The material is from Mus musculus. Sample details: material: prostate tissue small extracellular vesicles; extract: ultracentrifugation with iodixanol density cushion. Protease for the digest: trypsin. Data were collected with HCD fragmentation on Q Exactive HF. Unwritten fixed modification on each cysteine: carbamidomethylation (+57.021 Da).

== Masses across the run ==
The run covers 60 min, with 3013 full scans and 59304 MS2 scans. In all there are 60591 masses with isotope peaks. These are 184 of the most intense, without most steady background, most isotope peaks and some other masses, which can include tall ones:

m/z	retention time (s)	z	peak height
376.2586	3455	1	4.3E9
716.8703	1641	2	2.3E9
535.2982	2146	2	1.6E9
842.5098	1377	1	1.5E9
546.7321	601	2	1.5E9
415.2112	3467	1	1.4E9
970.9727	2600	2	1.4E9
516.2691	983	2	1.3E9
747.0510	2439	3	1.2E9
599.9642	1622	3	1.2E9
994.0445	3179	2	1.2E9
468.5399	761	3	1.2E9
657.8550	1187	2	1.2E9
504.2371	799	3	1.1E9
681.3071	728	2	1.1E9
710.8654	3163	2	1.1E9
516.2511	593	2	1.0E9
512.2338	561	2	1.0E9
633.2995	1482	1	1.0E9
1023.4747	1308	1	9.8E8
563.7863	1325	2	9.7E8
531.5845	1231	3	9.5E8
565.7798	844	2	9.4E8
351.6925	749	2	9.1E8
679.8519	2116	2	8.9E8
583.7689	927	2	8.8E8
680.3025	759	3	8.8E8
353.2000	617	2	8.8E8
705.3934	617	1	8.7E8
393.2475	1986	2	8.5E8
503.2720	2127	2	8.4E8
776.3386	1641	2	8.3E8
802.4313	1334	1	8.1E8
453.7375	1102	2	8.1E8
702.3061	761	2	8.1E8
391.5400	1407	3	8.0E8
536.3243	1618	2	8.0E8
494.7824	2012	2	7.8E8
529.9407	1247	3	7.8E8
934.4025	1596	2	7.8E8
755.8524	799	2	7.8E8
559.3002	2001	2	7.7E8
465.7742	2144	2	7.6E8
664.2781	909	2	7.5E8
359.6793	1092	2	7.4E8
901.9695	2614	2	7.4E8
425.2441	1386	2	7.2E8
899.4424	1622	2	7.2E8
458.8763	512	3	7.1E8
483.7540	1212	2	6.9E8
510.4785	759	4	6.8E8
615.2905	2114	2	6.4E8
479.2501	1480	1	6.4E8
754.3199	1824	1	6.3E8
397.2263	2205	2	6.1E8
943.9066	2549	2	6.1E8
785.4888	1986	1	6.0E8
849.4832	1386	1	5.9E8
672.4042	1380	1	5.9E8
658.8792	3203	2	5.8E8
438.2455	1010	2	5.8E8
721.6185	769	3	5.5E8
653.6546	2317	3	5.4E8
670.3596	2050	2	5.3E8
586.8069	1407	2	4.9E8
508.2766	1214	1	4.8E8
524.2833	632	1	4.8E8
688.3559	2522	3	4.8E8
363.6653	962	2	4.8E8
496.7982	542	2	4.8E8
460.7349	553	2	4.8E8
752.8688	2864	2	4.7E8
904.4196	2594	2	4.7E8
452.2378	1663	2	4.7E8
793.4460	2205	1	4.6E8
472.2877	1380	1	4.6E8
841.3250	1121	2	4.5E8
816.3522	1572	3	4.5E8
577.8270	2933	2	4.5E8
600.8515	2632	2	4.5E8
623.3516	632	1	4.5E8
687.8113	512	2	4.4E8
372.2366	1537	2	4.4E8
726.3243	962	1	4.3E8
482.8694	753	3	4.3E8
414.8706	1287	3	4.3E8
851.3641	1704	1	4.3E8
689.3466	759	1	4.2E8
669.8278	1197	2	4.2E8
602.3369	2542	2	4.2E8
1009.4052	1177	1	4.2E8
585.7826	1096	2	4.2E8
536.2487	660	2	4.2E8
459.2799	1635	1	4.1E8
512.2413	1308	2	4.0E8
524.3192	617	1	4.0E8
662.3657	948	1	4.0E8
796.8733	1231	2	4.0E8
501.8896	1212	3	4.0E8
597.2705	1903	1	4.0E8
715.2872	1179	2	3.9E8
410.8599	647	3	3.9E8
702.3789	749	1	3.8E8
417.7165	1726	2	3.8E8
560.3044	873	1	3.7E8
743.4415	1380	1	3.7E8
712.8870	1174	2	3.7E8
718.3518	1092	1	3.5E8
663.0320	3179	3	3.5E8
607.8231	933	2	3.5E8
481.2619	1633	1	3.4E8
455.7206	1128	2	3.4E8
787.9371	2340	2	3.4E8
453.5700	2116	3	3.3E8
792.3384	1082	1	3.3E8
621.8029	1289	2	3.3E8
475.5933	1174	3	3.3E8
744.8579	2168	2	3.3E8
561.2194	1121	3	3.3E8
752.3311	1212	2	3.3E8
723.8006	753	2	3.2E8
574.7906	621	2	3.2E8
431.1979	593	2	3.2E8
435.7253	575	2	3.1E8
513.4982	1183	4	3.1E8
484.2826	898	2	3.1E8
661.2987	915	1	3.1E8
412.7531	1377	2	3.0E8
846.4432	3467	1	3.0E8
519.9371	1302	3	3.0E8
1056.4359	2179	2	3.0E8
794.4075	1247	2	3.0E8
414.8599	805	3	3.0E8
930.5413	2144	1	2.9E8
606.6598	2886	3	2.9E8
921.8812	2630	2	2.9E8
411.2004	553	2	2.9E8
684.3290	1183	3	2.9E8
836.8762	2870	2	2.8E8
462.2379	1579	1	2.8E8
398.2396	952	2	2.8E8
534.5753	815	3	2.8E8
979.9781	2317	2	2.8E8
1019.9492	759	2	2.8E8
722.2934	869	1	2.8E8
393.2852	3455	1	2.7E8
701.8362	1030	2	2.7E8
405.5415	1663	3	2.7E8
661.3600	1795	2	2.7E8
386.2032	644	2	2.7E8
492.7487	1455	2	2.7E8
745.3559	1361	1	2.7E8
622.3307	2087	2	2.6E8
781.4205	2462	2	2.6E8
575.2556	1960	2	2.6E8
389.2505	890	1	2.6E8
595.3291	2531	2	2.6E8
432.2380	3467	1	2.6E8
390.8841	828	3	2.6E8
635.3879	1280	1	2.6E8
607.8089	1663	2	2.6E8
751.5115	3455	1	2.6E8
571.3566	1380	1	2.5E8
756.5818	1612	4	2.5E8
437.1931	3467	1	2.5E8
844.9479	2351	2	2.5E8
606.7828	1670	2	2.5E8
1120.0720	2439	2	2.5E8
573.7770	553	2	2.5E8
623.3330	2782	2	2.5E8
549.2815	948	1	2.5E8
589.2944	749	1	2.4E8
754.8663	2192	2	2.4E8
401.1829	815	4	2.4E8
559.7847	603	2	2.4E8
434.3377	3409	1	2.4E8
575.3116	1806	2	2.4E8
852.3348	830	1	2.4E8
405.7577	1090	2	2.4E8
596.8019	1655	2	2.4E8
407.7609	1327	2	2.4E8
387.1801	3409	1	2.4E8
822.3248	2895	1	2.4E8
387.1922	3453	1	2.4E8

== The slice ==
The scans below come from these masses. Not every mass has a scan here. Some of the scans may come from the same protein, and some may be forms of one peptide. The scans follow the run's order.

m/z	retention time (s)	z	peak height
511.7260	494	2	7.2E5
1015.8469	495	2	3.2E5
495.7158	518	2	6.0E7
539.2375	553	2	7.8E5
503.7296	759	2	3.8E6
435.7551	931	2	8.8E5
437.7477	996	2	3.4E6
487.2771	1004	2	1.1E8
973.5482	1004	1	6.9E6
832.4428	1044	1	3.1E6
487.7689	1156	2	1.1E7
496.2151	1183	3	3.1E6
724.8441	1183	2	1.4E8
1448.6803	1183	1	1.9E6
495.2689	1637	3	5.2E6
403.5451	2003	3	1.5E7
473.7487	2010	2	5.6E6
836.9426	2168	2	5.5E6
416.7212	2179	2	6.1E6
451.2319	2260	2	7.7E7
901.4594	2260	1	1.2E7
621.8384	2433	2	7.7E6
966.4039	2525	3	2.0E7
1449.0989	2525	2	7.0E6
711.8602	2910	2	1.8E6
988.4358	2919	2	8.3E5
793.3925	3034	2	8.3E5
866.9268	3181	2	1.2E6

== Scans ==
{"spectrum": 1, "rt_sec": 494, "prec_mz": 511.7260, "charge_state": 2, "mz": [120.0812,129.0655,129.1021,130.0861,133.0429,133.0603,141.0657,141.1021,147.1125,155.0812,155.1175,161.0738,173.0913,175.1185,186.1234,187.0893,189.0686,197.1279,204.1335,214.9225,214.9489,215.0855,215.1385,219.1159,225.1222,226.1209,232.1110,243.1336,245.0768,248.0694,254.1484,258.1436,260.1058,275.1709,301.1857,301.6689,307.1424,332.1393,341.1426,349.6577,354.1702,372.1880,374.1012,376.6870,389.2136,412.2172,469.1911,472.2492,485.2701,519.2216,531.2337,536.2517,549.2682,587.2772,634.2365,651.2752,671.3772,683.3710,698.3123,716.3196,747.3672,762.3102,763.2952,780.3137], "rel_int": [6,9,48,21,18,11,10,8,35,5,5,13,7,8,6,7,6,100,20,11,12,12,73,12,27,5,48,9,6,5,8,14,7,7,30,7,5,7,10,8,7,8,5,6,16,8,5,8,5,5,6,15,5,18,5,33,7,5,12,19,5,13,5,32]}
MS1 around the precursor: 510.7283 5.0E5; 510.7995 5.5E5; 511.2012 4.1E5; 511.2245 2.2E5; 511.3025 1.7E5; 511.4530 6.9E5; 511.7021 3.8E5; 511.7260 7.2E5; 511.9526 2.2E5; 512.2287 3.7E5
Fragment ions: 147.1125 [y1]; 275.1709 [y2]; 389.2136 [y3]; 536.2517 [y4]; 651.2752 [y5]; 780.3137 [y6]; 243.1336 [b2]; 634.2365 [b5]; 129.1021 [y1-H2O]; 130.0861 [y1-NH3]; 258.1436 [y2-NH3]; 372.1880 [y3-NH3]; 472.2492 [y4-CH4SO]; 519.2216 [y4-NH3]; 587.2772 [y5-CH4SO]; 716.3196 [y6-CH4SO]; 762.3102 [y6-H2O]; 763.2952 [y6-NH3]; 225.1222 [b2-H2O]; 469.1911 [b4-H2O]; 215.1385 [a2]
Sequence: ELEDM(+15.99)NQK
Conf.: very strong, 99%

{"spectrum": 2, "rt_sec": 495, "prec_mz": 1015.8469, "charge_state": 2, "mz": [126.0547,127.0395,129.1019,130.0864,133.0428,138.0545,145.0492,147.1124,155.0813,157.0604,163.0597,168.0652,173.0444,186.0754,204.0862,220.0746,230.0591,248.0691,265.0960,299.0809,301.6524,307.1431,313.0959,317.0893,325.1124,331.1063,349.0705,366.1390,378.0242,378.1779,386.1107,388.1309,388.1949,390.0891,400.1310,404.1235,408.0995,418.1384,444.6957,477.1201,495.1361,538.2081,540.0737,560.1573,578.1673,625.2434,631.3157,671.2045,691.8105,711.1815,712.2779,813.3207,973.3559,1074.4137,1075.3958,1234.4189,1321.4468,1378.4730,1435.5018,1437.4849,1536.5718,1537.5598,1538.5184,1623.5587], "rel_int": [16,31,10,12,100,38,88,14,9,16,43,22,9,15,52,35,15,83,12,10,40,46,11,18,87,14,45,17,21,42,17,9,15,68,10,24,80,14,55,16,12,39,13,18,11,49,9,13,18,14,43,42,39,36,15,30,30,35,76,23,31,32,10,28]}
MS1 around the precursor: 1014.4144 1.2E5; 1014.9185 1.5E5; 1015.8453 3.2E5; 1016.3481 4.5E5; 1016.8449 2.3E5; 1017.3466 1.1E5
Fragment ions: 147.1124 [y1]; 307.1431 [y2]; 378.1779 [y3]; 538.2081 [y4]; 625.2434 [y5]; 712.2779 [y6]; 813.3207 [y7]; 973.3559 [y8]; 1074.4137 [y9]; 1234.4189 [y10]; 1321.4468 [y11]; 1378.4730 [y12]; 1435.5018 [y13]; 1536.5718 [y14]; 1623.5587 [y15]; 248.0691 [b2]; 408.0995 [b3]; 495.1361 [b4]; 129.1019 [y1-H2O]; 130.0864 [y1-NH3]; 230.0591 [b2-H2O]; 390.0891 [b3-H2O]; 477.1201 [b4-H2O]; 578.1673 [b5-H2O]; 133.0428 [a1]; 220.0746 [a2]
Sequence: CSCSTGGSCTCTSSCACK
Conf.: very strong, 99%

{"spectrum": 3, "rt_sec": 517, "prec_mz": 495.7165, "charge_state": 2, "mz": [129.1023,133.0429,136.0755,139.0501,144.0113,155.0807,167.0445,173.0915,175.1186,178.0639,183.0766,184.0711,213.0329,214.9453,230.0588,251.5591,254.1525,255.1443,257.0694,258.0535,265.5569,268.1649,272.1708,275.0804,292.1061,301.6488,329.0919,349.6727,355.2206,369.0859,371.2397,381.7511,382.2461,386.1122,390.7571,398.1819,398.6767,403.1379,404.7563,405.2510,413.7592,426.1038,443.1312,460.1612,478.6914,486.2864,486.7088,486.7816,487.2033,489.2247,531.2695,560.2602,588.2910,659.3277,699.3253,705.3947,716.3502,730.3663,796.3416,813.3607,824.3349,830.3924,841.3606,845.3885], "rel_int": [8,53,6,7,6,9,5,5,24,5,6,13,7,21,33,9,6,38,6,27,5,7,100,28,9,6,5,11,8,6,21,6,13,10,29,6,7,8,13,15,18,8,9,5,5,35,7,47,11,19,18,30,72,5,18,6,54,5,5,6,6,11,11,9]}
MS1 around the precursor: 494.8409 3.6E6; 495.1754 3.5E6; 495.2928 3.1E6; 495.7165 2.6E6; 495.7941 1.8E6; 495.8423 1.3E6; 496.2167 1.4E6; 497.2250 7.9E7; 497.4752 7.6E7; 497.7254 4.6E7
Fragment ions: 175.1186 [y1]; 272.1708 [y2]; 371.2397 [y3]; 531.2695 [y4]; 588.2910 [y5]; 716.3502 [y6]; 830.3924 [y7]; 275.0804 [b2]; 403.1379 [b3]; 460.1612 [b4]; 255.1443 [y2-NH3]; 699.3253 [y6-NH3]; 813.3607 [y7-NH3]; 257.0694 [b2-H2O]; 258.0535 [b2-NH3]; 386.1122 [b3-NH3]; 443.1312 [b4-NH3]; 133.0429 [a1]; 486.7088 [precursor-H2O 2+]; 487.2033 [precursor-NH3 2+]
Sequence: CNQGCVPR
Conf.: very strong, 99%

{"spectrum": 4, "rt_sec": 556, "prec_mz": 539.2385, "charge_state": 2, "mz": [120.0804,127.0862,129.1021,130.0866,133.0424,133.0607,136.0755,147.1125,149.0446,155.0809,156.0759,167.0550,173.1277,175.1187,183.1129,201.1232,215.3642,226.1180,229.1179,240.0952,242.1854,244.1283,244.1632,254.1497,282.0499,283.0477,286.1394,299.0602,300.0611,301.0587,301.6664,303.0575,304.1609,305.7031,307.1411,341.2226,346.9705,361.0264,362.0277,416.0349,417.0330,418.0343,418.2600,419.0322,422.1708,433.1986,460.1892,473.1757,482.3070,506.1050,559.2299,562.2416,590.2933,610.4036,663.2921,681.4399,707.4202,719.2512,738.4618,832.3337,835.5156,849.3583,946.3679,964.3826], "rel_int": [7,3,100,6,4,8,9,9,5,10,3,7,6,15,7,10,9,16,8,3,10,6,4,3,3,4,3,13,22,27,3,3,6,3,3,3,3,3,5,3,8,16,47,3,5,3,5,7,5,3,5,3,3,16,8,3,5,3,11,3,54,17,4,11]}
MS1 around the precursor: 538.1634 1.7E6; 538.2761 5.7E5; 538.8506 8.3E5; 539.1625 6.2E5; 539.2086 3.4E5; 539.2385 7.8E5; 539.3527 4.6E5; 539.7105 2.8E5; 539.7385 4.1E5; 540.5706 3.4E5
Fragment ions: 175.1187 [y1]; 304.1609 [y2]; 433.1986 [y3]; 562.2416 [y4]; 663.2921 [y5]; 849.3583 [y7]; 964.3826 [y8]; 229.1179 [b2]; 286.1394 [b3]; 832.3337 [y7-NH3]; 946.3679 [y8-H2O]; 201.1232 [a2]
Sequence: LDGETEEER
Conf.: strong, 90%

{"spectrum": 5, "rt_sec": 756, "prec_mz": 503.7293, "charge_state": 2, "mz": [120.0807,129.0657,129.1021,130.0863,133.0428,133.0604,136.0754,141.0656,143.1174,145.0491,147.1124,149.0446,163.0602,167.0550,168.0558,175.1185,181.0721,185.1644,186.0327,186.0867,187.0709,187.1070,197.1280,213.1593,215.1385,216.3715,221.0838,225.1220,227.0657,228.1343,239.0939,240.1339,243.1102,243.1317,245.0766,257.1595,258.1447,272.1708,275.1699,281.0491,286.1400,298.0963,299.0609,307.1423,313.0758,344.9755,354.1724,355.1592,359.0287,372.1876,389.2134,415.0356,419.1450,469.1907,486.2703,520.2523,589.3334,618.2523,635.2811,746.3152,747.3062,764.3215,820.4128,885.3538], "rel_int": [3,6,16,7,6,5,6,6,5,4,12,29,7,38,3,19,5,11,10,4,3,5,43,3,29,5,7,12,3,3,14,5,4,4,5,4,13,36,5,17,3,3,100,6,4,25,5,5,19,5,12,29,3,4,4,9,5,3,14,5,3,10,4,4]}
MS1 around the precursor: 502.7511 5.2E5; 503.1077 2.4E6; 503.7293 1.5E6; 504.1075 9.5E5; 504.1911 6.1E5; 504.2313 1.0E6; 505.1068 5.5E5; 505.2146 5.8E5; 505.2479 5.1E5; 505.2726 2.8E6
Compared with scan 1, this peptide measures about 15.99 Da lighter. The peaks in common include that scan's b2, y1, y2 and y3. Moved by the same mass: that scan's y4 to 520.2523, y5 to 635.2811, y6 to 764.3215.
Fragment ions: 147.1124 [y1]; 275.1699 [y2]; 389.2134 [y3]; 520.2523 [y4]; 635.2811 [y5]; 764.3215 [y6]; 243.1317 [b2]; 129.1021 [y1-H2O]; 130.0863 [y1-NH3]; 257.1595 [y2-H2O]; 258.1447 [y2-NH3]; 372.1876 [y3-NH3]; 746.3152 [y6-H2O]; 225.1220 [b2-H2O]; 469.1907 [b4-H2O]; 215.1385 [a2]
Sequence: ELEDMNQK
Conf.: very strong, 99%

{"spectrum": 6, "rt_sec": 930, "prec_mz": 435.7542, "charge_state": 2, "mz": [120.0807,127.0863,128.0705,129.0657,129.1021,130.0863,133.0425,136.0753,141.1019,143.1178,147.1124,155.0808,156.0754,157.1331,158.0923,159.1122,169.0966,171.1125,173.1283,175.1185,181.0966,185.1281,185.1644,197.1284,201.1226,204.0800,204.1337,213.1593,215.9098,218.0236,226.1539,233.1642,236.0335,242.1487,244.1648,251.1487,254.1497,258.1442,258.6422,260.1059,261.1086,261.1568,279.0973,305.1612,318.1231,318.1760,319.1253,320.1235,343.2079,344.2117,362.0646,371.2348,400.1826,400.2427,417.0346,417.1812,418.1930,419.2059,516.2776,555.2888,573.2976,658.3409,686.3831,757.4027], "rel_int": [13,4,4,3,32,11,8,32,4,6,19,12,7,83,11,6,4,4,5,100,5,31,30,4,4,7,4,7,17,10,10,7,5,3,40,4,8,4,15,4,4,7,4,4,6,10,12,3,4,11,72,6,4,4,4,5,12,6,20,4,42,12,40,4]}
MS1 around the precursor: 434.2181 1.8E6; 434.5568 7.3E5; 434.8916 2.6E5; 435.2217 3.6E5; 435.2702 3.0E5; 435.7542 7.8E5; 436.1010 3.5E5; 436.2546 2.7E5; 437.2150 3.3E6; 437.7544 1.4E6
Fragment ions: 147.1124 [y1]; 204.1337 [y2]; 261.1568 [y3]; 318.1760 [y4]; 516.2776 [y6]; 258.6422 [y6 2+]; 573.2976 [y7]; 686.3831 [y8]; 185.1281 [b2]; 129.1021 [y1-H2O]; 130.0863 [y1-NH3]; 555.2888 [y7-H2O]; 157.1331 [a2]
Sequence: AILGPTGGGK
Conf.: very strong, 99%

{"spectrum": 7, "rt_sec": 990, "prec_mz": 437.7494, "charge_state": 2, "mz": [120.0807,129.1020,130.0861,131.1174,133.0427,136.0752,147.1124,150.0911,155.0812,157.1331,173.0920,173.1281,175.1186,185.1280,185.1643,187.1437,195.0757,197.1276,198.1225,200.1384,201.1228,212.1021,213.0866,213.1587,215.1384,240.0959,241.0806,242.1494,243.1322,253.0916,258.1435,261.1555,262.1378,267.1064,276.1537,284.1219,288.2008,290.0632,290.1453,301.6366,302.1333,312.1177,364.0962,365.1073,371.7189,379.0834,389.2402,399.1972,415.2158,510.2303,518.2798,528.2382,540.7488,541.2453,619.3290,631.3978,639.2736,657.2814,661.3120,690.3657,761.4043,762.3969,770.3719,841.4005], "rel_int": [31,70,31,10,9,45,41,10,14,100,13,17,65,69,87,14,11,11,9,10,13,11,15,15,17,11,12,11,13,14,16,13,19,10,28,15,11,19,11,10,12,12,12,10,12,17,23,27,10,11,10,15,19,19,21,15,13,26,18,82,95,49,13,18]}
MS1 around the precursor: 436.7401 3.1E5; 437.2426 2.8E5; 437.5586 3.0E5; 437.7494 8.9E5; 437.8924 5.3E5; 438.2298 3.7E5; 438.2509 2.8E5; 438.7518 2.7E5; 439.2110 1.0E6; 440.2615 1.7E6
Fragment ions: 147.1124 [y1]; 276.1537 [y2]; 389.2402 [y3]; 518.2798 [y4]; 619.3290 [y5]; 690.3657 [y6]; 761.4043 [y7]; 185.1280 [b2]; 129.1020 [y1-H2O]; 130.0861 [y1-NH3]; 258.1435 [y2-H2O]; 157.1331 [a2]; 284.1219 [internal ATE-H2O]; 302.1333 [internal ATE]; 415.2158 [internal ATEL]
Sequence: IAATELEK
Conf.: very strong, 99%

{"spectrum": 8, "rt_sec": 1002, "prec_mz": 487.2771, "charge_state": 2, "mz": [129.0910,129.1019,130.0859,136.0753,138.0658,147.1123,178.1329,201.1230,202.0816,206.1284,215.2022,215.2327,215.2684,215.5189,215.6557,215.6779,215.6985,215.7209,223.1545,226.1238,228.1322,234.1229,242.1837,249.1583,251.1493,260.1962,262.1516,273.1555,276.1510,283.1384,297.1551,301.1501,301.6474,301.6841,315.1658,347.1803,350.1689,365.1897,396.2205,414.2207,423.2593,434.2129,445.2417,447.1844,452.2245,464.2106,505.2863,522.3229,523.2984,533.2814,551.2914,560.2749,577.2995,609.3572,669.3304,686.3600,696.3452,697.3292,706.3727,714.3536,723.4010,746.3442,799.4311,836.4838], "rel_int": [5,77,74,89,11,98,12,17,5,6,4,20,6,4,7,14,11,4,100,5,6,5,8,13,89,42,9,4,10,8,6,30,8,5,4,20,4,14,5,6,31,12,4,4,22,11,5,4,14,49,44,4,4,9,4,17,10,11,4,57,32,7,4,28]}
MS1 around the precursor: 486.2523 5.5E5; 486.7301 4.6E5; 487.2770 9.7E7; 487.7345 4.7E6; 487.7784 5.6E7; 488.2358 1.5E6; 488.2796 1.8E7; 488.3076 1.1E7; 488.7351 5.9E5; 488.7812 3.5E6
Fragment ions: 147.1123 [y1]; 260.1962 [y2]; 423.2593 [y3]; 522.3229 [y4]; 609.3572 [y5]; 723.4010 [y6]; 836.4838 [y7]; 251.1493 [b2]; 365.1897 [b3]; 452.2245 [b4]; 551.2914 [b5]; 276.1510 [b5 2+]; 714.3536 [b6]; 414.2207 [b7 2+]; 129.1019 [y1-H2O]; 130.0859 [y1-NH3]; 242.1837 [y2-H2O]; 706.3727 [y6-NH3]; 347.1803 [b3-H2O]; 434.2129 [b4-H2O]; 533.2814 [b5-H2O]; 696.3452 [b6-H2O]; 697.3292 [b6-NH3]; 223.1545 [a2]; 523.2984 [a5]; 686.3600 [a6]; 202.0816 [internal NS]; 228.1322 [internal LN]; 283.1384 [internal NSV-H2O]; 297.1551 [internal LNS-H2O]; 301.1501 [internal NSV]; 315.1658 [internal LNS]; 350.1689 [internal SVY]; 464.2106 [internal NSVY]; 136.0753 [imm(Y)]
Sequence: HLNSVYLK
Conf.: very strong, 99%

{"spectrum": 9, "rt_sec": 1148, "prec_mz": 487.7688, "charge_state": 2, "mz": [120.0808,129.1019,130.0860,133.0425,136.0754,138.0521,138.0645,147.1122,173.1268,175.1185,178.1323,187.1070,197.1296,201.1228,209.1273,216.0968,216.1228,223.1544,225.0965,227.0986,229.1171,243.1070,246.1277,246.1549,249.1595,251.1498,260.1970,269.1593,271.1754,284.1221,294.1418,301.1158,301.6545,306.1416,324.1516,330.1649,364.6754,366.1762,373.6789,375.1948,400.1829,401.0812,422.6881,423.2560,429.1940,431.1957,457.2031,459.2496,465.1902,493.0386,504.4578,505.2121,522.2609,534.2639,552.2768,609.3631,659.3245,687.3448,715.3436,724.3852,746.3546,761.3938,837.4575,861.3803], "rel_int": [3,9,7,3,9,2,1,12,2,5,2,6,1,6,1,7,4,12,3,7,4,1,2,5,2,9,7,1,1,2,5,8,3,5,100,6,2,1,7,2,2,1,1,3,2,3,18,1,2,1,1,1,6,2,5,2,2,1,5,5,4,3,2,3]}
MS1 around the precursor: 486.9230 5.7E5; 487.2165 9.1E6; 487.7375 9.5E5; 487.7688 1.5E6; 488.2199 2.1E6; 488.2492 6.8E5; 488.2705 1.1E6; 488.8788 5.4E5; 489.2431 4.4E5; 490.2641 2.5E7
Compared with scan 8, the neutral mass is about 0.98 Da heavier. Recurring here: that scan's b2, y1, y2, y3 and y5. Moved by the same mass: scan 8's b3 to 366.1762, b5 to 552.2768, b6 to 715.3436, y6 to 724.3852, y7 to 837.4575.
Fragment ions: 147.1122 [y1]; 260.1970 [y2]; 423.2560 [y3]; 609.3631 [y5]; 724.3852 [y6]; 837.4575 [y7]; 251.1498 [b2]; 366.1762 [b3]; 552.2768 [b5]; 715.3436 [b6]; 129.1019 [y1-H2O]; 130.0860 [y1-NH3]; 534.2639 [b5-H2O]; 223.1544 [a2]; 687.3448 [a6]; 136.0754 [imm(Y)]
Sequence: HLN(+0.98)SVYLK
Conf.: very strong, 99%

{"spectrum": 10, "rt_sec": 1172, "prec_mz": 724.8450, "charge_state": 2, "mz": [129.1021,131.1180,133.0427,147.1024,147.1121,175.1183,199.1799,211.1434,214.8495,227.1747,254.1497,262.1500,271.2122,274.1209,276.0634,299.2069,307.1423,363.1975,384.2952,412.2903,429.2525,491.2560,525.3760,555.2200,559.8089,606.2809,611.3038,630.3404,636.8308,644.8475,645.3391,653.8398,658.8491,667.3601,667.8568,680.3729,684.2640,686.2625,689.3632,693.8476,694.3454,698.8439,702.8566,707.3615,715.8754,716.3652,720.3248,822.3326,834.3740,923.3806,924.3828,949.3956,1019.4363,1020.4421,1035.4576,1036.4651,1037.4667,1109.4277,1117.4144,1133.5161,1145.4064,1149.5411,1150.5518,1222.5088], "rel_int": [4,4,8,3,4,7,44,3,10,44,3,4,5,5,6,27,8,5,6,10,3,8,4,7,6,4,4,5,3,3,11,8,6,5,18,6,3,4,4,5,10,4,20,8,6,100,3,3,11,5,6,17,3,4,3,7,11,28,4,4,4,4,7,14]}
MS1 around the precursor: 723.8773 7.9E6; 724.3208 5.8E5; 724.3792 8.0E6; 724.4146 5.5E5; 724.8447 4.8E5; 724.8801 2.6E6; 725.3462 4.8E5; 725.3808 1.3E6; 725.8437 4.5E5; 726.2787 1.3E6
Fragment ions: 175.1183 [y1]; 262.1500 [y2]; 363.1975 [y3]; 491.2560 [y4]; 606.2809 [y5]; 720.3248 [y6]; 834.3740 [y7]; 949.3956 [y8]; 1109.4277 [y9]; 555.2200 [y9 2+]; 1222.5088 [y10]; 227.1747 [b2]; 199.1799 [a2]; 133.0427 [imm(C(cam))]
Sequence: ILICDNNDQTSR
Conf.: very strong, 99%

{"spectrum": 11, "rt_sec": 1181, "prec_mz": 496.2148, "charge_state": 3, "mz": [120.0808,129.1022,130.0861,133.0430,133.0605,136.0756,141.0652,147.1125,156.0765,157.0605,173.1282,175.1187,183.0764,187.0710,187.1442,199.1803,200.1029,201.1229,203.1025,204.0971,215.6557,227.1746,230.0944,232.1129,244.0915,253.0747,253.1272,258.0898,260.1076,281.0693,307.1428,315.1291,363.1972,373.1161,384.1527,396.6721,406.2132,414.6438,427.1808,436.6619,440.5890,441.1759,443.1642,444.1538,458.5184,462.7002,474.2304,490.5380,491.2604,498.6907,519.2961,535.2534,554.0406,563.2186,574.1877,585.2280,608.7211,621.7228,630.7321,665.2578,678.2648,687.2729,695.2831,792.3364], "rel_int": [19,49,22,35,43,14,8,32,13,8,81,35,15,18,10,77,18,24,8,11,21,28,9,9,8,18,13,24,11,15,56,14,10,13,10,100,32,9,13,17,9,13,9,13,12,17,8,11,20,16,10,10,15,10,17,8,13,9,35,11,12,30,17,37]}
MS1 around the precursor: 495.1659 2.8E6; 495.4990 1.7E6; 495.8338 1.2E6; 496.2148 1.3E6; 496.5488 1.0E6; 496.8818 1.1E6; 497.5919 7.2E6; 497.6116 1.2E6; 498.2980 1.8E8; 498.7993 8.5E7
Against scan 10, the neutral mass is about 37.95 Da heavier. The peaks in common include that scan's b2, y1, y3 and y4. Moved by the same mass, divided by the ion's charge: that scan's y9 2+ to 574.1877.
Fragment ions: 175.1187 [y1]; 363.1972 [y3]; 491.2604 [y4]; 574.1877 [y9 2+]; 630.7321 [y10 2+]; 687.2729 [y11 2+]; 458.5184 [y11 3+]; 227.1746 [b2]; 474.2304 [y4-NH3]; 621.7228 [y10-H2O 2+]; 678.2648 [y11-H2O 2+]; 199.1803 [a2]; 490.5380 [precursor-NH3 3+]; 133.0430 [imm(C(cam))]
Sequence: ILICDNNDQTSR and a calcium ion in place of two protons (+37.947 Da), position not fixed by the fragments
Conf.: strong, 90%

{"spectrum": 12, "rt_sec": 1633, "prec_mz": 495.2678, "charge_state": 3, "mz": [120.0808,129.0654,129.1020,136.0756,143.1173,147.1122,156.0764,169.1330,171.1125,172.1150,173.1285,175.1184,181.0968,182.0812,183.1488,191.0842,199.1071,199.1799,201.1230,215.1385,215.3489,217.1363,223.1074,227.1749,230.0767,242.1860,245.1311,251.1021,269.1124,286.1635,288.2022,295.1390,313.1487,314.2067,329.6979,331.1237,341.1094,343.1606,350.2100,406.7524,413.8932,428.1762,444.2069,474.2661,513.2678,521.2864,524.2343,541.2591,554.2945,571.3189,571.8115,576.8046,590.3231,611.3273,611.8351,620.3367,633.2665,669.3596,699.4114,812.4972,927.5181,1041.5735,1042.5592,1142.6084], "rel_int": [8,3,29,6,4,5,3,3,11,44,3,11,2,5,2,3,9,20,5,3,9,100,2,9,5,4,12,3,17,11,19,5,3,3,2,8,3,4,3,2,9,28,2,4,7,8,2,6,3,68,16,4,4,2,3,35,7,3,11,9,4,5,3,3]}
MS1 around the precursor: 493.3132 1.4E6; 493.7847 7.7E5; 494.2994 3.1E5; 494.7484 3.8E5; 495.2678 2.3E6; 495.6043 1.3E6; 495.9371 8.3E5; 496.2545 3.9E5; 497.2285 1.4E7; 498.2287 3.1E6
Fragment ions: 175.1184 [y1]; 288.2022 [y2]; 474.2661 [y4]; 571.3189 [y5]; 286.1635 [y5 2+]; 699.4114 [y6]; 350.2100 [y6 2+]; 812.4972 [y7]; 406.7524 [y7 2+]; 927.5181 [y8]; 1041.5735 [y9]; 521.2864 [y9 2+]; 1142.6084 [y10]; 571.8115 [y10 2+]; 620.3367 [y11 2+]; 413.8932 [y11 3+]; 245.1311 [b2]; 554.2945 [y5-NH3]; 611.3273 [y11-H2O 2+]; 217.1363 [a2]; 171.1125 [internal PT-CO]; 181.0968 [internal PT-H2O]; 199.1071 [internal PT]; 230.0767 [internal ND]; 242.1860 [internal LK]; 295.1390 [internal PTN-H2O]; 313.1487 [internal PTN]; 331.1237 [internal TND]; 343.1606 [internal NDL]; 428.1762 [internal PTND]; 444.2069 [internal TNDL]; 541.2591 [internal PTNDL]; 669.3596 [internal PTNDLK]
Sequence: MIPTNDLKPGELR
Conf.: very strong, 99%

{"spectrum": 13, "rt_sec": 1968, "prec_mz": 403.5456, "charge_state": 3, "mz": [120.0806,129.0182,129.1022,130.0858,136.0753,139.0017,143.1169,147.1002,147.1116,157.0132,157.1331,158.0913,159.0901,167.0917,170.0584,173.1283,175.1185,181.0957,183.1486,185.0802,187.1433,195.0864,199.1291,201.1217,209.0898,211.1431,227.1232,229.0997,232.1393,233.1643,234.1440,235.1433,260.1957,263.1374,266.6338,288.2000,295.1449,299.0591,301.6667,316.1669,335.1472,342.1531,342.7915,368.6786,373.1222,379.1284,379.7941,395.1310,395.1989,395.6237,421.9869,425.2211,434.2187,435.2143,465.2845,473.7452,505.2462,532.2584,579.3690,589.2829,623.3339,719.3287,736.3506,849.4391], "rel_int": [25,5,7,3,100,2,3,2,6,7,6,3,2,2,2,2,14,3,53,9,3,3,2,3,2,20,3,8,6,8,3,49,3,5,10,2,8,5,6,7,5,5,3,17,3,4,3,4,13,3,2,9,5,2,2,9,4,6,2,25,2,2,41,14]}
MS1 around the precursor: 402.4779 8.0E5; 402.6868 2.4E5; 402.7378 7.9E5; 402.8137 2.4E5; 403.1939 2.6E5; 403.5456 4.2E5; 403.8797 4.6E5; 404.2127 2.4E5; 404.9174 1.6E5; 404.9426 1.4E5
Fragment ions: 175.1185 [y1]; 232.1393 [y2]; 395.1989 [y3]; 532.2584 [y4]; 266.6338 [y4 2+]; 589.2829 [y5]; 295.1449 [y5 2+]; 736.3506 [y6]; 368.6786 [y6 2+]; 849.4391 [y7]; 425.2211 [y7 2+]; 473.7452 [y8 2+]; 316.1669 [y8 3+]; 263.1374 [b2]; 158.0913 [y1-NH3]; 719.3287 [y6-NH3]; 235.1433 [a2]; 167.0917 [internal GH-CO]; 183.1486 [internal PL-CO]; 195.0864 [internal GH]; 211.1431 [internal PL]; 342.1531 [internal FGH]; 120.0806 [imm(F)]; 136.0753 [imm(Y)]
Sequence: VYPLFGHYGR
Conf.: very strong, 99%

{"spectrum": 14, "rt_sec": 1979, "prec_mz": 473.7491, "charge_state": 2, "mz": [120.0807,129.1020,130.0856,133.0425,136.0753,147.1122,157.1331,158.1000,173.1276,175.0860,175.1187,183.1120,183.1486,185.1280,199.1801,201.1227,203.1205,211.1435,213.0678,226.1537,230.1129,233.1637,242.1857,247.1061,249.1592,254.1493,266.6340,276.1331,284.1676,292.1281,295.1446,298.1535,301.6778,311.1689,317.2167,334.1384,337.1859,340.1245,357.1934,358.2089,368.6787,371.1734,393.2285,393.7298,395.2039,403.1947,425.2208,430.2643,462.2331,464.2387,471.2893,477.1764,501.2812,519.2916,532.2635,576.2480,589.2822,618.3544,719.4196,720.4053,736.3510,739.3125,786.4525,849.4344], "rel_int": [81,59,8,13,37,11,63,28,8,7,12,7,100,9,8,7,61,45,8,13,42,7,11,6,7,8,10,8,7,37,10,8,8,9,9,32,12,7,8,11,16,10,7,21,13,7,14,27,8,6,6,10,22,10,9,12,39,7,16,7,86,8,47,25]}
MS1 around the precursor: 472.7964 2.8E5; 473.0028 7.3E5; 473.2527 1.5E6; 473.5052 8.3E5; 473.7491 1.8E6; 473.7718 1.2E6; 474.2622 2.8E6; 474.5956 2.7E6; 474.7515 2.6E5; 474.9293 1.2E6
Compared with scan 13, the neutral mass is about 262.13 Da lighter. The peaks in common include that scan's y4, y4 2+, y5, y5 2+, y6, y6 2+, y7 and y7 2+.
Fragment ions: 175.1187 [y1]; 395.2039 [y3]; 532.2635 [y4]; 266.6340 [y4 2+]; 589.2822 [y5]; 295.1446 [y5 2+]; 736.3510 [y6]; 368.6787 [y6 2+]; 849.4344 [y7]; 425.2208 [y7 2+]; 211.1435 [b2]; 358.2089 [b3]; 183.1486 [a2]; 120.0807 [imm(F)]; 136.0753 [imm(Y)]
Sequence: PLFGHYGR
Conf.: very strong, 99%

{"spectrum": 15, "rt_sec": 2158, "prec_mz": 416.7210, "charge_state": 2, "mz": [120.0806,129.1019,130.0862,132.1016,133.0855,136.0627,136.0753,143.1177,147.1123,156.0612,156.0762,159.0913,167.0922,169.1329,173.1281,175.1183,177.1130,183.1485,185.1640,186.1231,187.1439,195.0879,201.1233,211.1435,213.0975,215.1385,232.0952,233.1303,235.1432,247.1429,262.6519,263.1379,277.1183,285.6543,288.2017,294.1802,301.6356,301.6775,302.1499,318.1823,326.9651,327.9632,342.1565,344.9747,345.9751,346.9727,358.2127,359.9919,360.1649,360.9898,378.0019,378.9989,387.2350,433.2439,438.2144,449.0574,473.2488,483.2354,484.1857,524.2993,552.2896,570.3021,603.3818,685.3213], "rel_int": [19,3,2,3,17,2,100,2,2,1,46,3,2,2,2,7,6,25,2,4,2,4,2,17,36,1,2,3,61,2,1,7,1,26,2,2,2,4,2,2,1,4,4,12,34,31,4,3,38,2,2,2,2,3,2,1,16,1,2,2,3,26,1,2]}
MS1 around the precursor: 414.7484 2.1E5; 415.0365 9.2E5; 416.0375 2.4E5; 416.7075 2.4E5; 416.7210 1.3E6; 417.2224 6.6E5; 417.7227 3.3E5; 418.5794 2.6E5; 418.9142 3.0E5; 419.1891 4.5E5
Relative to scan 13, this peptide measures about 376.19 Da lighter. The peaks in common include scan 13's b2. Shifted by that mass, divided by the ion's charge: scan 13's y4 to 156.0762 (y1 here), y5 to 213.0975 (y2 here), y6 to 360.1649 (y3 here), y7 to 473.2488 (y4 here), y8 2+ to 285.6543 (y5 2+ here).
Fragment ions: 156.0762 [y1]; 213.0975 [y2]; 360.1649 [y3]; 473.2488 [y4]; 570.3021 [y5]; 285.6543 [y5 2+]; 263.1379 [b2]; 195.0879 [y2-H2O]; 342.1565 [y3-H2O]; 235.1432 [a2]; 183.1485 [internal PL-CO]; 211.1435 [internal PL]; 318.1823 [internal LFG]; 358.2127 [internal PLF]; 120.0806 [imm(F)]; 136.0753 [imm(Y)]
Sequence: VYPLFGH
Conf.: very strong, 98%

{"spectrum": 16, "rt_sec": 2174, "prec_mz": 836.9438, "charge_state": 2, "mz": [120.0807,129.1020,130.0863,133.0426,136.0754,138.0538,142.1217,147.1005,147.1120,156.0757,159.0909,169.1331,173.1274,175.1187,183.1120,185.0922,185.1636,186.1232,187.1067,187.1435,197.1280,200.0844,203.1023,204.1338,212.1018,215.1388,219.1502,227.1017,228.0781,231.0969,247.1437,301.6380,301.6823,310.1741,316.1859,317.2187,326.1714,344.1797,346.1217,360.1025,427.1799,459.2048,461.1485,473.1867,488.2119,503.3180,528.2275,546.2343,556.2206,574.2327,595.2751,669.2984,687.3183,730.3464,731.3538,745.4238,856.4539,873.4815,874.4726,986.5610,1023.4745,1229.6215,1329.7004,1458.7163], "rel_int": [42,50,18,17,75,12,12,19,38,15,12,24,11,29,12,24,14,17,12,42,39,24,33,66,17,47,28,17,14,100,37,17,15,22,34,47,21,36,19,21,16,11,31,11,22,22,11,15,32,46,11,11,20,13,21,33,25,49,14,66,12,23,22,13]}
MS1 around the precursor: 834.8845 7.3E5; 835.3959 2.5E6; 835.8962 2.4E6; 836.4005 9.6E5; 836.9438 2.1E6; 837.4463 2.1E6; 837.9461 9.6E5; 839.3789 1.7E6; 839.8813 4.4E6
Fragment ions: 147.1120 [y1]; 204.1338 [y2]; 317.2187 [y3]; 503.3180 [y5]; 745.4238 [y7]; 873.4815 [y8]; 986.5610 [y9]; 1329.7004 [y12]; 1458.7163 [y13]; 215.1388 [b2]; 344.1797 [b3]; 459.2048 [b4]; 574.2327 [b5]; 687.3183 [b6]; 129.1020 [y1-H2O]; 130.0863 [y1-NH3]; 186.1232 [y2-H2O]; 187.1067 [y2-NH3]; 856.4539 [y8-NH3]; 197.1280 [b2-H2O]; 326.1714 [b3-H2O]; 556.2206 [b5-H2O]; 669.2984 [b6-H2O]; 187.1435 [a2]; 316.1859 [a3]; 203.1023 [internal TE-CO]; 231.0969 [internal TE]; 346.1217 [internal TED]; 360.1025 [internal EDD]; 461.1485 [internal TEDD]; 473.1867 [internal EDDI]
Sequence: ITEDDIIQNQSVLGK
Conf.: very strong, 99%

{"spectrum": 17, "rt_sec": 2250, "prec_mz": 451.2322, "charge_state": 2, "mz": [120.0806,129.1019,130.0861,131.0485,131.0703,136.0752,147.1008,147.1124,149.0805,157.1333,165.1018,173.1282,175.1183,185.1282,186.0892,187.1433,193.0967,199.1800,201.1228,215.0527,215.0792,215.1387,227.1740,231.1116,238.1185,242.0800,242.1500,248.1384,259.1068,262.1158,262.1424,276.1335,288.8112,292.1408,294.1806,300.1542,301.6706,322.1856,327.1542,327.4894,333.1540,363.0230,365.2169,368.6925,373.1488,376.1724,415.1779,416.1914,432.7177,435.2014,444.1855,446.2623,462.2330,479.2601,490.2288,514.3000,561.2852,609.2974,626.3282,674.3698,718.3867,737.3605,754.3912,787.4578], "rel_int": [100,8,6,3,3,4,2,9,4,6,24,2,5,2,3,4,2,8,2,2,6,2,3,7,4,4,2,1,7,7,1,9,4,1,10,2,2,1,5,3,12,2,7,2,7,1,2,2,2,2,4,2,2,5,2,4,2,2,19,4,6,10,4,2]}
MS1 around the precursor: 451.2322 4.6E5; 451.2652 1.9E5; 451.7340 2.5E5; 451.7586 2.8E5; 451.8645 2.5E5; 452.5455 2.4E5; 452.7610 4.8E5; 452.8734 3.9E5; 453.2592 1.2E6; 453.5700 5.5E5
Fragment ions: 147.1124 [y1]; 294.1806 [y2]; 365.2169 [y3]; 479.2601 [y4]; 626.3282 [y5]; 754.3912 [y6]; 276.1335 [b2]; 129.1019 [y1-H2O]; 130.0861 [y1-NH3]; 462.2330 [y4-NH3]; 609.2974 [y5-NH3]; 737.3605 [y6-NH3]; 259.1068 [b2-NH3]; 248.1384 [a2]; 262.1158 [internal FN]; 333.1540 [internal FNA]; 120.0806 [imm(F)]
Sequence: FQFNAFK
Conf.: very strong, 99%

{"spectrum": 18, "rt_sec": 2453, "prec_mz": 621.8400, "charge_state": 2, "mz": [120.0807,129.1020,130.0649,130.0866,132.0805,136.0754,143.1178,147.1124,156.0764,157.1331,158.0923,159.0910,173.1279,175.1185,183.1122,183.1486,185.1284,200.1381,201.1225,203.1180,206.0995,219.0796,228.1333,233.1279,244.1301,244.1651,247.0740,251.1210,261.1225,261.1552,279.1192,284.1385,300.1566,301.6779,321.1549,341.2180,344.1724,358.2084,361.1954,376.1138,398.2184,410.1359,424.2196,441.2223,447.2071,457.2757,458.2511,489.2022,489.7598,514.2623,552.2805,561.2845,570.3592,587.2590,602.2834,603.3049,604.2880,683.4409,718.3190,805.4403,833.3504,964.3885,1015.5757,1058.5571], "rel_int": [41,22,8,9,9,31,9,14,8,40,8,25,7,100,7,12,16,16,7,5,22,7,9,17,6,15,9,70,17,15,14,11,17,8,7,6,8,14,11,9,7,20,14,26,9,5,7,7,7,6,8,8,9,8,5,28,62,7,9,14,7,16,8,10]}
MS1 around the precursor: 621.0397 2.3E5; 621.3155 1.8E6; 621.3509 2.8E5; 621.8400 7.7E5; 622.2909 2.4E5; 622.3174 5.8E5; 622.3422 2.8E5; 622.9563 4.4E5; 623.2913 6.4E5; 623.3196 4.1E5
Fragment ions: 147.1124 [y1]; 244.1651 [y2]; 358.2084 [y3]; 457.2757 [y4]; 570.3592 [y5]; 683.4409 [y6]; 1058.5571 [y9]; 185.1284 [b2]; 300.1566 [b3]; 129.1020 [y1-H2O]; 130.0866 [y1-NH3]; 157.1331 [a2]
Sequence: AIDMEIIVNPK
Conf.: very strong, 98%

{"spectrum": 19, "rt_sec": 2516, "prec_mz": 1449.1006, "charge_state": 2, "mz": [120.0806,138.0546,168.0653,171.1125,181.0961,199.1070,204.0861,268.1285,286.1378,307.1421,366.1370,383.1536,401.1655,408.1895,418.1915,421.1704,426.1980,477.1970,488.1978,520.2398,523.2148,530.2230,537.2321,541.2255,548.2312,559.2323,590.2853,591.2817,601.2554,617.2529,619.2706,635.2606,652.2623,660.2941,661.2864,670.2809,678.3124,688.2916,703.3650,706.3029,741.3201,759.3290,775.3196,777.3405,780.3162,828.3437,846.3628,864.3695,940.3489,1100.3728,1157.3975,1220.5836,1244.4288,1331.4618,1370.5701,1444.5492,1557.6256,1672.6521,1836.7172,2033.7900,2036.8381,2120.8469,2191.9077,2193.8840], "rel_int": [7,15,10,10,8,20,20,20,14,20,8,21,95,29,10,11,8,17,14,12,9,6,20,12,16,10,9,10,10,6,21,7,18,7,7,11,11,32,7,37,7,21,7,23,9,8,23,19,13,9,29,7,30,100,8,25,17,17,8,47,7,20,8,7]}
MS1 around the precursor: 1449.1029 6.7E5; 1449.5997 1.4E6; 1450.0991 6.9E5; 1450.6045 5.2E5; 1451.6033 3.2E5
Fragment ions: 307.1421 [y2]; 408.1895 [y3]; 537.2321 [y4]; 652.2623 [y5]; 780.3162 [y6]; 940.3489 [y7]; 1100.3728 [y8]; 1157.3975 [y9]; 1244.4288 [y10]; 1331.4618 [y11]; 1444.5492 [y12]; 1557.6256 [y13]; 1672.6521 [y14]; 2120.8469 [y18]; 559.2323 [b6]; 706.3029 [b7]; 777.3405 [b8]; 864.3695 [b9]; 426.1980 [b5-H2O]; 541.2255 [b6-H2O]; 688.2916 [b7-H2O]; 759.3290 [b8-H2O]; 846.3628 [b9-H2O]; 171.1125 [internal PT-CO]; 181.0961 [internal PT-H2O]; 199.1070 [internal PT]; 268.1285 [internal SPT-H2O]; 286.1378 [internal SPT]; 401.1655 [internal PTSD]; 421.1704 [internal SDFA]; 477.1970 [internal PTYD]; 548.2312 [internal PTSDF]; 619.2706 [internal PTSDFA]; 703.3650 [internal PTYDLI]; 120.0806 [imm(F)]
Sequence: ASPTSDFASPTYDLISSGCCQDETCK
Conf.: very strong, 99%

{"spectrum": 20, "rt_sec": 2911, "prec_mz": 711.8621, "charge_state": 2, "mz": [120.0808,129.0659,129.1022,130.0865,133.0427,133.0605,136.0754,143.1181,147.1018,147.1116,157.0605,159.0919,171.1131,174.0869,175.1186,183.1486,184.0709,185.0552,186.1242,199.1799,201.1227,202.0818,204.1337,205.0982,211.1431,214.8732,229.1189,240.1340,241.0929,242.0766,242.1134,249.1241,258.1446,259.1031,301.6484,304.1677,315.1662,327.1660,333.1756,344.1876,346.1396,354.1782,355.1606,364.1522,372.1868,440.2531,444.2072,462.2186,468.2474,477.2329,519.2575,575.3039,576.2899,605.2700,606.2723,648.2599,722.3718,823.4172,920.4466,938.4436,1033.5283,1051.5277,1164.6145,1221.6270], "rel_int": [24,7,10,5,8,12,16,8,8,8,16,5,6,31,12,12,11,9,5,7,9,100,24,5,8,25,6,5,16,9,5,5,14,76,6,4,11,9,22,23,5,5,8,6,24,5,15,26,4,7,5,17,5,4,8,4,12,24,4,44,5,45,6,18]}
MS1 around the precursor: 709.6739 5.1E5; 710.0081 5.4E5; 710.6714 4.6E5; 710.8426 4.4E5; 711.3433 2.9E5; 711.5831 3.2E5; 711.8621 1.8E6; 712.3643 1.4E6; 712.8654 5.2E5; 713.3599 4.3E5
Fragment ions: 147.1116 [y1]; 204.1337 [y2]; 333.1756 [y3]; 462.2186 [y4]; 575.3039 [y5]; 722.3718 [y6]; 823.4172 [y7]; 938.4436 [y8]; 1051.5277 [y9]; 1164.6145 [y10]; 1221.6270 [y11]; 202.0818 [b2]; 259.1031 [b3]; 372.1868 [b4]; 129.1022 [y1-H2O]; 130.0865 [y1-NH3]; 186.1242 [y2-H2O]; 315.1662 [y3-H2O]; 444.2072 [y4-H2O]; 184.0709 [b2-H2O]; 185.0552 [b2-NH3]; 241.0929 [b3-H2O]; 242.0766 [b3-NH3]; 354.1782 [b4-H2O]; 355.1606 [b4-NH3]; 468.2474 [b5-NH3]; 174.0869 [a2]; 143.1181 [internal GL-CO]; 171.1131 [internal GL]; 201.1227 [internal LD-CO]; 229.1189 [internal LD]; 240.1340 [internal SGL-H2O]; 249.1241 [internal TF]; 258.1446 [internal SGL]; 346.1396 [internal DTF-H2O]; 364.1522 [internal DTF]; 477.2329 [internal LDTF]; 120.0808 [imm(F)]
Sequence: NSGLLDTFIEEGK
Conf.: very strong, 99%

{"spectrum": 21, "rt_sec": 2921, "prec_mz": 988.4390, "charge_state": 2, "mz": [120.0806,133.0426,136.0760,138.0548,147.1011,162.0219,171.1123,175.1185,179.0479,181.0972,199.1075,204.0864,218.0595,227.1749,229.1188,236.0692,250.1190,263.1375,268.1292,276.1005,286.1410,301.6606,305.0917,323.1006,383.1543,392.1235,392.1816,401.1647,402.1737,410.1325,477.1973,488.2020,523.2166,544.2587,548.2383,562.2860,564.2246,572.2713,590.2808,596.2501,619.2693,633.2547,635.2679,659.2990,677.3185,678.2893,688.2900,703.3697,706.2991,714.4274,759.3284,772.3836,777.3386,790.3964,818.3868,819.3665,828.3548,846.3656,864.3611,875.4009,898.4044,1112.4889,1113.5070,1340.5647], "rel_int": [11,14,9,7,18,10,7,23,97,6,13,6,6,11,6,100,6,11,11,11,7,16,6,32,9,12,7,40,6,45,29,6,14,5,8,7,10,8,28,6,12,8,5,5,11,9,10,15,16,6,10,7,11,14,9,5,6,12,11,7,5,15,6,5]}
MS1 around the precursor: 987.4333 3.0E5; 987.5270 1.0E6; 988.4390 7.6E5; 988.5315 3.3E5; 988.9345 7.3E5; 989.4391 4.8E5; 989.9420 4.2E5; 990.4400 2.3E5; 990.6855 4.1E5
Against scan 19, the neutral mass is about 921.32 Da lighter. The peaks in common include that scan's b7 and b8. Moved by the same mass: that scan's y8 to 179.0479 (y1 here), y9 to 236.0692 (y2 here), y10 to 323.1006 (y3 here), y11 to 410.1325 (y4 here), y12 to 523.2166 (y5 here).
Fragment ions: 179.0479 [y1]; 236.0692 [y2]; 323.1006 [y3]; 410.1325 [y4]; 523.2166 [y5]; 1112.4889 [y10]; 706.2991 [b7]; 777.3386 [b8]; 1340.5647 [b13]; 218.0595 [y2-H2O]; 305.0917 [y3-H2O]; 392.1235 [y4-H2O]; 688.2900 [b7-H2O]; 759.3284 [b8-H2O]; 846.3656 [b9-H2O]; 171.1123 [internal PT-CO]; 181.0972 [internal PT-H2O]; 199.1075 [internal PT]; 227.1749 [internal LI]; 229.1188 [internal DL]; 268.1292 [internal SPT-H2O]; 286.1410 [internal SPT]; 392.1816 [internal YDL]; 401.1647 [internal PTSD]; 477.1973 [internal PTYD]; 590.2808 [internal PTYDL]; 619.2693 [internal PTSDFA]; 120.0806 [imm(F)]; 133.0426 [imm(C(cam))]; 136.0760 [imm(Y)]
Sequence: ASPTSDFASPTYDLISSGC
Conf.: very strong, 99%

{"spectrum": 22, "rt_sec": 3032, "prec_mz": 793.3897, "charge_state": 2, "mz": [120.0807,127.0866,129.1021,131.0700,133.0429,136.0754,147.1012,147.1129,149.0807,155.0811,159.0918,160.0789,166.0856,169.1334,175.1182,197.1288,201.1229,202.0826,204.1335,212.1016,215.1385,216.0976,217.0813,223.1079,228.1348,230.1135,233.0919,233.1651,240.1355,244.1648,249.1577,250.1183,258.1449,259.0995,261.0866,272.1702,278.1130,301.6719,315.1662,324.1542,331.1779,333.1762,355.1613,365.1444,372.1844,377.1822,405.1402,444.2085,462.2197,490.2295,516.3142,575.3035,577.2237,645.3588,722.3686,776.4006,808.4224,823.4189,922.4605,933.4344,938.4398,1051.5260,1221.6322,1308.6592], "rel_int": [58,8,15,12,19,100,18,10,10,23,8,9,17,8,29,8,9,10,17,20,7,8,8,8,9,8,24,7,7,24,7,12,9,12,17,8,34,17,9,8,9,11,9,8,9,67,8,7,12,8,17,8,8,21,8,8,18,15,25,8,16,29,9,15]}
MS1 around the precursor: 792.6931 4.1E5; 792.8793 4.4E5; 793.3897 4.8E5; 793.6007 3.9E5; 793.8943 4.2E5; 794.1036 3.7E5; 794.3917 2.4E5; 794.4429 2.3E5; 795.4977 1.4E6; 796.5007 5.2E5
Against scan 20, this peptide measures about 163.06 Da heavier. The peaks in common include that scan's y3, y4, y5, y6, y7, y8, y9 and y11. Moved by the same mass: scan 20's b2 to 365.1444 (b3 here).
Fragment ions: 147.1129 [y1]; 204.1335 [y2]; 333.1762 [y3]; 462.2197 [y4]; 575.3035 [y5]; 722.3686 [y6]; 823.4189 [y7]; 938.4398 [y8]; 1051.5260 [y9]; 1221.6322 [y11]; 1308.6592 [y12]; 278.1130 [b2]; 365.1444 [b3]; 129.1021 [y1-H2O]; 315.1662 [y3-H2O]; 444.2085 [y4-H2O]; 261.0866 [b2-NH3]; 405.1402 [b4-NH3]; 250.1183 [a2]; 202.0826 [internal NS]; 217.0813 [internal DT]; 240.1355 [internal SGL-H2O]; 258.1449 [internal SGL]; 372.1844 [internal NSGL]; 120.0807 [imm(F)]; 136.0754 [imm(Y)]
Sequence: YNSGLLDTFIEEGK
Conf.: very strong, 99%

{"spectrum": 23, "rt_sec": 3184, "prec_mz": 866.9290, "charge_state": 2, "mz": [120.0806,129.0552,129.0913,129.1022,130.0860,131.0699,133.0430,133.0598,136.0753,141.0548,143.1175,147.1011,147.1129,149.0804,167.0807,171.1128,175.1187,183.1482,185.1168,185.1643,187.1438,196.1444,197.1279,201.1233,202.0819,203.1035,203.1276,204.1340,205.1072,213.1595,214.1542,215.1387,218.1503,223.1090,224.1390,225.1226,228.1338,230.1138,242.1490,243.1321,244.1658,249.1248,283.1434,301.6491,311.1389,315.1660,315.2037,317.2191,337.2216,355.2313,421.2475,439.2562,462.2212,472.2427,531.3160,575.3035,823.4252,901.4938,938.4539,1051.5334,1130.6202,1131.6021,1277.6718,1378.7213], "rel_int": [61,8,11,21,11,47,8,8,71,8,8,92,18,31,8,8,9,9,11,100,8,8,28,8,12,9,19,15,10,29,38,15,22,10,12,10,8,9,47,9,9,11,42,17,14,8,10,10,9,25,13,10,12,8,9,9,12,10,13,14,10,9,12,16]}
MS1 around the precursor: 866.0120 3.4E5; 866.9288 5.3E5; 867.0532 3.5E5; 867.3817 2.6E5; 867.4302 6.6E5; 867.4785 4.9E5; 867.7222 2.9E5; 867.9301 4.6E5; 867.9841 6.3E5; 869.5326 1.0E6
Relative to scan 22, the neutral mass is about 147.08 Da heavier. Recurring here: that scan's y1, y2, y4, y5, y7, y8 and y9.
Fragment ions: 147.1129 [y1]; 204.1340 [y2]; 462.2212 [y4]; 575.3035 [y5]; 823.4252 [y7]; 938.4539 [y8]; 1051.5334 [y9]; 311.1389 [b2]; 129.1022 [y1-H2O]; 130.0860 [y1-NH3]; 315.1660 [y3-H2O]; 283.1434 [a2]; 120.0806 [imm(F)]; 136.0753 [imm(Y)]
Sequence: FYNSGLLDTFIEEGK
Conf.: strong, 95%

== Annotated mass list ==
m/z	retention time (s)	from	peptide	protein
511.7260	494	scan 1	ELEDM(+15.99)NQK	Tnni2
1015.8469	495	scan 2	CSCSTGGSCTCTSSCACK	Mt1
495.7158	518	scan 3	CNQGCVPR	Cuzd1
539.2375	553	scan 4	LDGETEEER	Gstm1
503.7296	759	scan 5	ELEDMNQK	Tnni2
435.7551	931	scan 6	AILGPTGGGK	Abcg2
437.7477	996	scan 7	IAATELEK	Tnni2
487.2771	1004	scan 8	HLNSVYLK	Cuzd1
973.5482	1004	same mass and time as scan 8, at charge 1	HLNSVYLK	Cuzd1
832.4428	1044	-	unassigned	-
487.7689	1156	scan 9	HLN(+0.98)SVYLK	Cuzd1
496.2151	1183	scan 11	ILICDNNDQTSR, carrying a calcium ion in place of two protons (+37.947 Da) at an undetermined site	Cuzd1
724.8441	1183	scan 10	ILICDNNDQTSR	Cuzd1
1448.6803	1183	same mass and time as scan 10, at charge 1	ILICDNNDQTSR	Cuzd1
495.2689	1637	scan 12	MIPTNDLKPGELR	Mtco2
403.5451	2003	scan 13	VYPLFGHYGR	Cuzd1
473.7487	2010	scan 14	PLFGHYGR	Cuzd1
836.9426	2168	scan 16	ITEDDIIQNQSVLGK	Cuzd1
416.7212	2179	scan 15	VYPLFGH	Cuzd1
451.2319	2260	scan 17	FQFNAFK	Cuzd1
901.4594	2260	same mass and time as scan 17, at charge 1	FQFNAFK	Cuzd1
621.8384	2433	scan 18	AIDMEIIVNPK	Ugp2
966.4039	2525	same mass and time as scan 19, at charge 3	ASPTSDFASPTYDLISSGCCQDETCK	Cuzd1
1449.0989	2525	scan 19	ASPTSDFASPTYDLISSGCCQDETCK	Cuzd1
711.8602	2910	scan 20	NSGLLDTFIEEGK	Ugp2
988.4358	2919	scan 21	ASPTSDFASPTYDLISSGC	Cuzd1
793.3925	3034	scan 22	YNSGLLDTFIEEGK	Ugp2
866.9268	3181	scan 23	FYNSGLLDTFIEEGK	Ugp2

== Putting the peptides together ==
- Scans 1, 5 and 7: 2 peptides of Troponin I, fast skeletal muscle (Tnni2, P13412). These scans cover residues 25-32 and 92-99 of its 182 residues.
- Scans 3, 8, 9, 10, 11, 13, 14, 15, 16, 17, 19 and 21: 10 peptides of CUB and zona pellucida-like domain-containing protein 1 (Cuzd1, P70412). These scans cover residues 378-392, 444-486, 490-497 and 500-519 of its 607 residues.
- Scans 18, 20, 22 and 23: 4 peptides of UTP--glucose-1-phosphate uridylyltransferase (Ugp2, Q91ZJ5). These scans cover residues 230-244 and 347-357 of its 508 residues.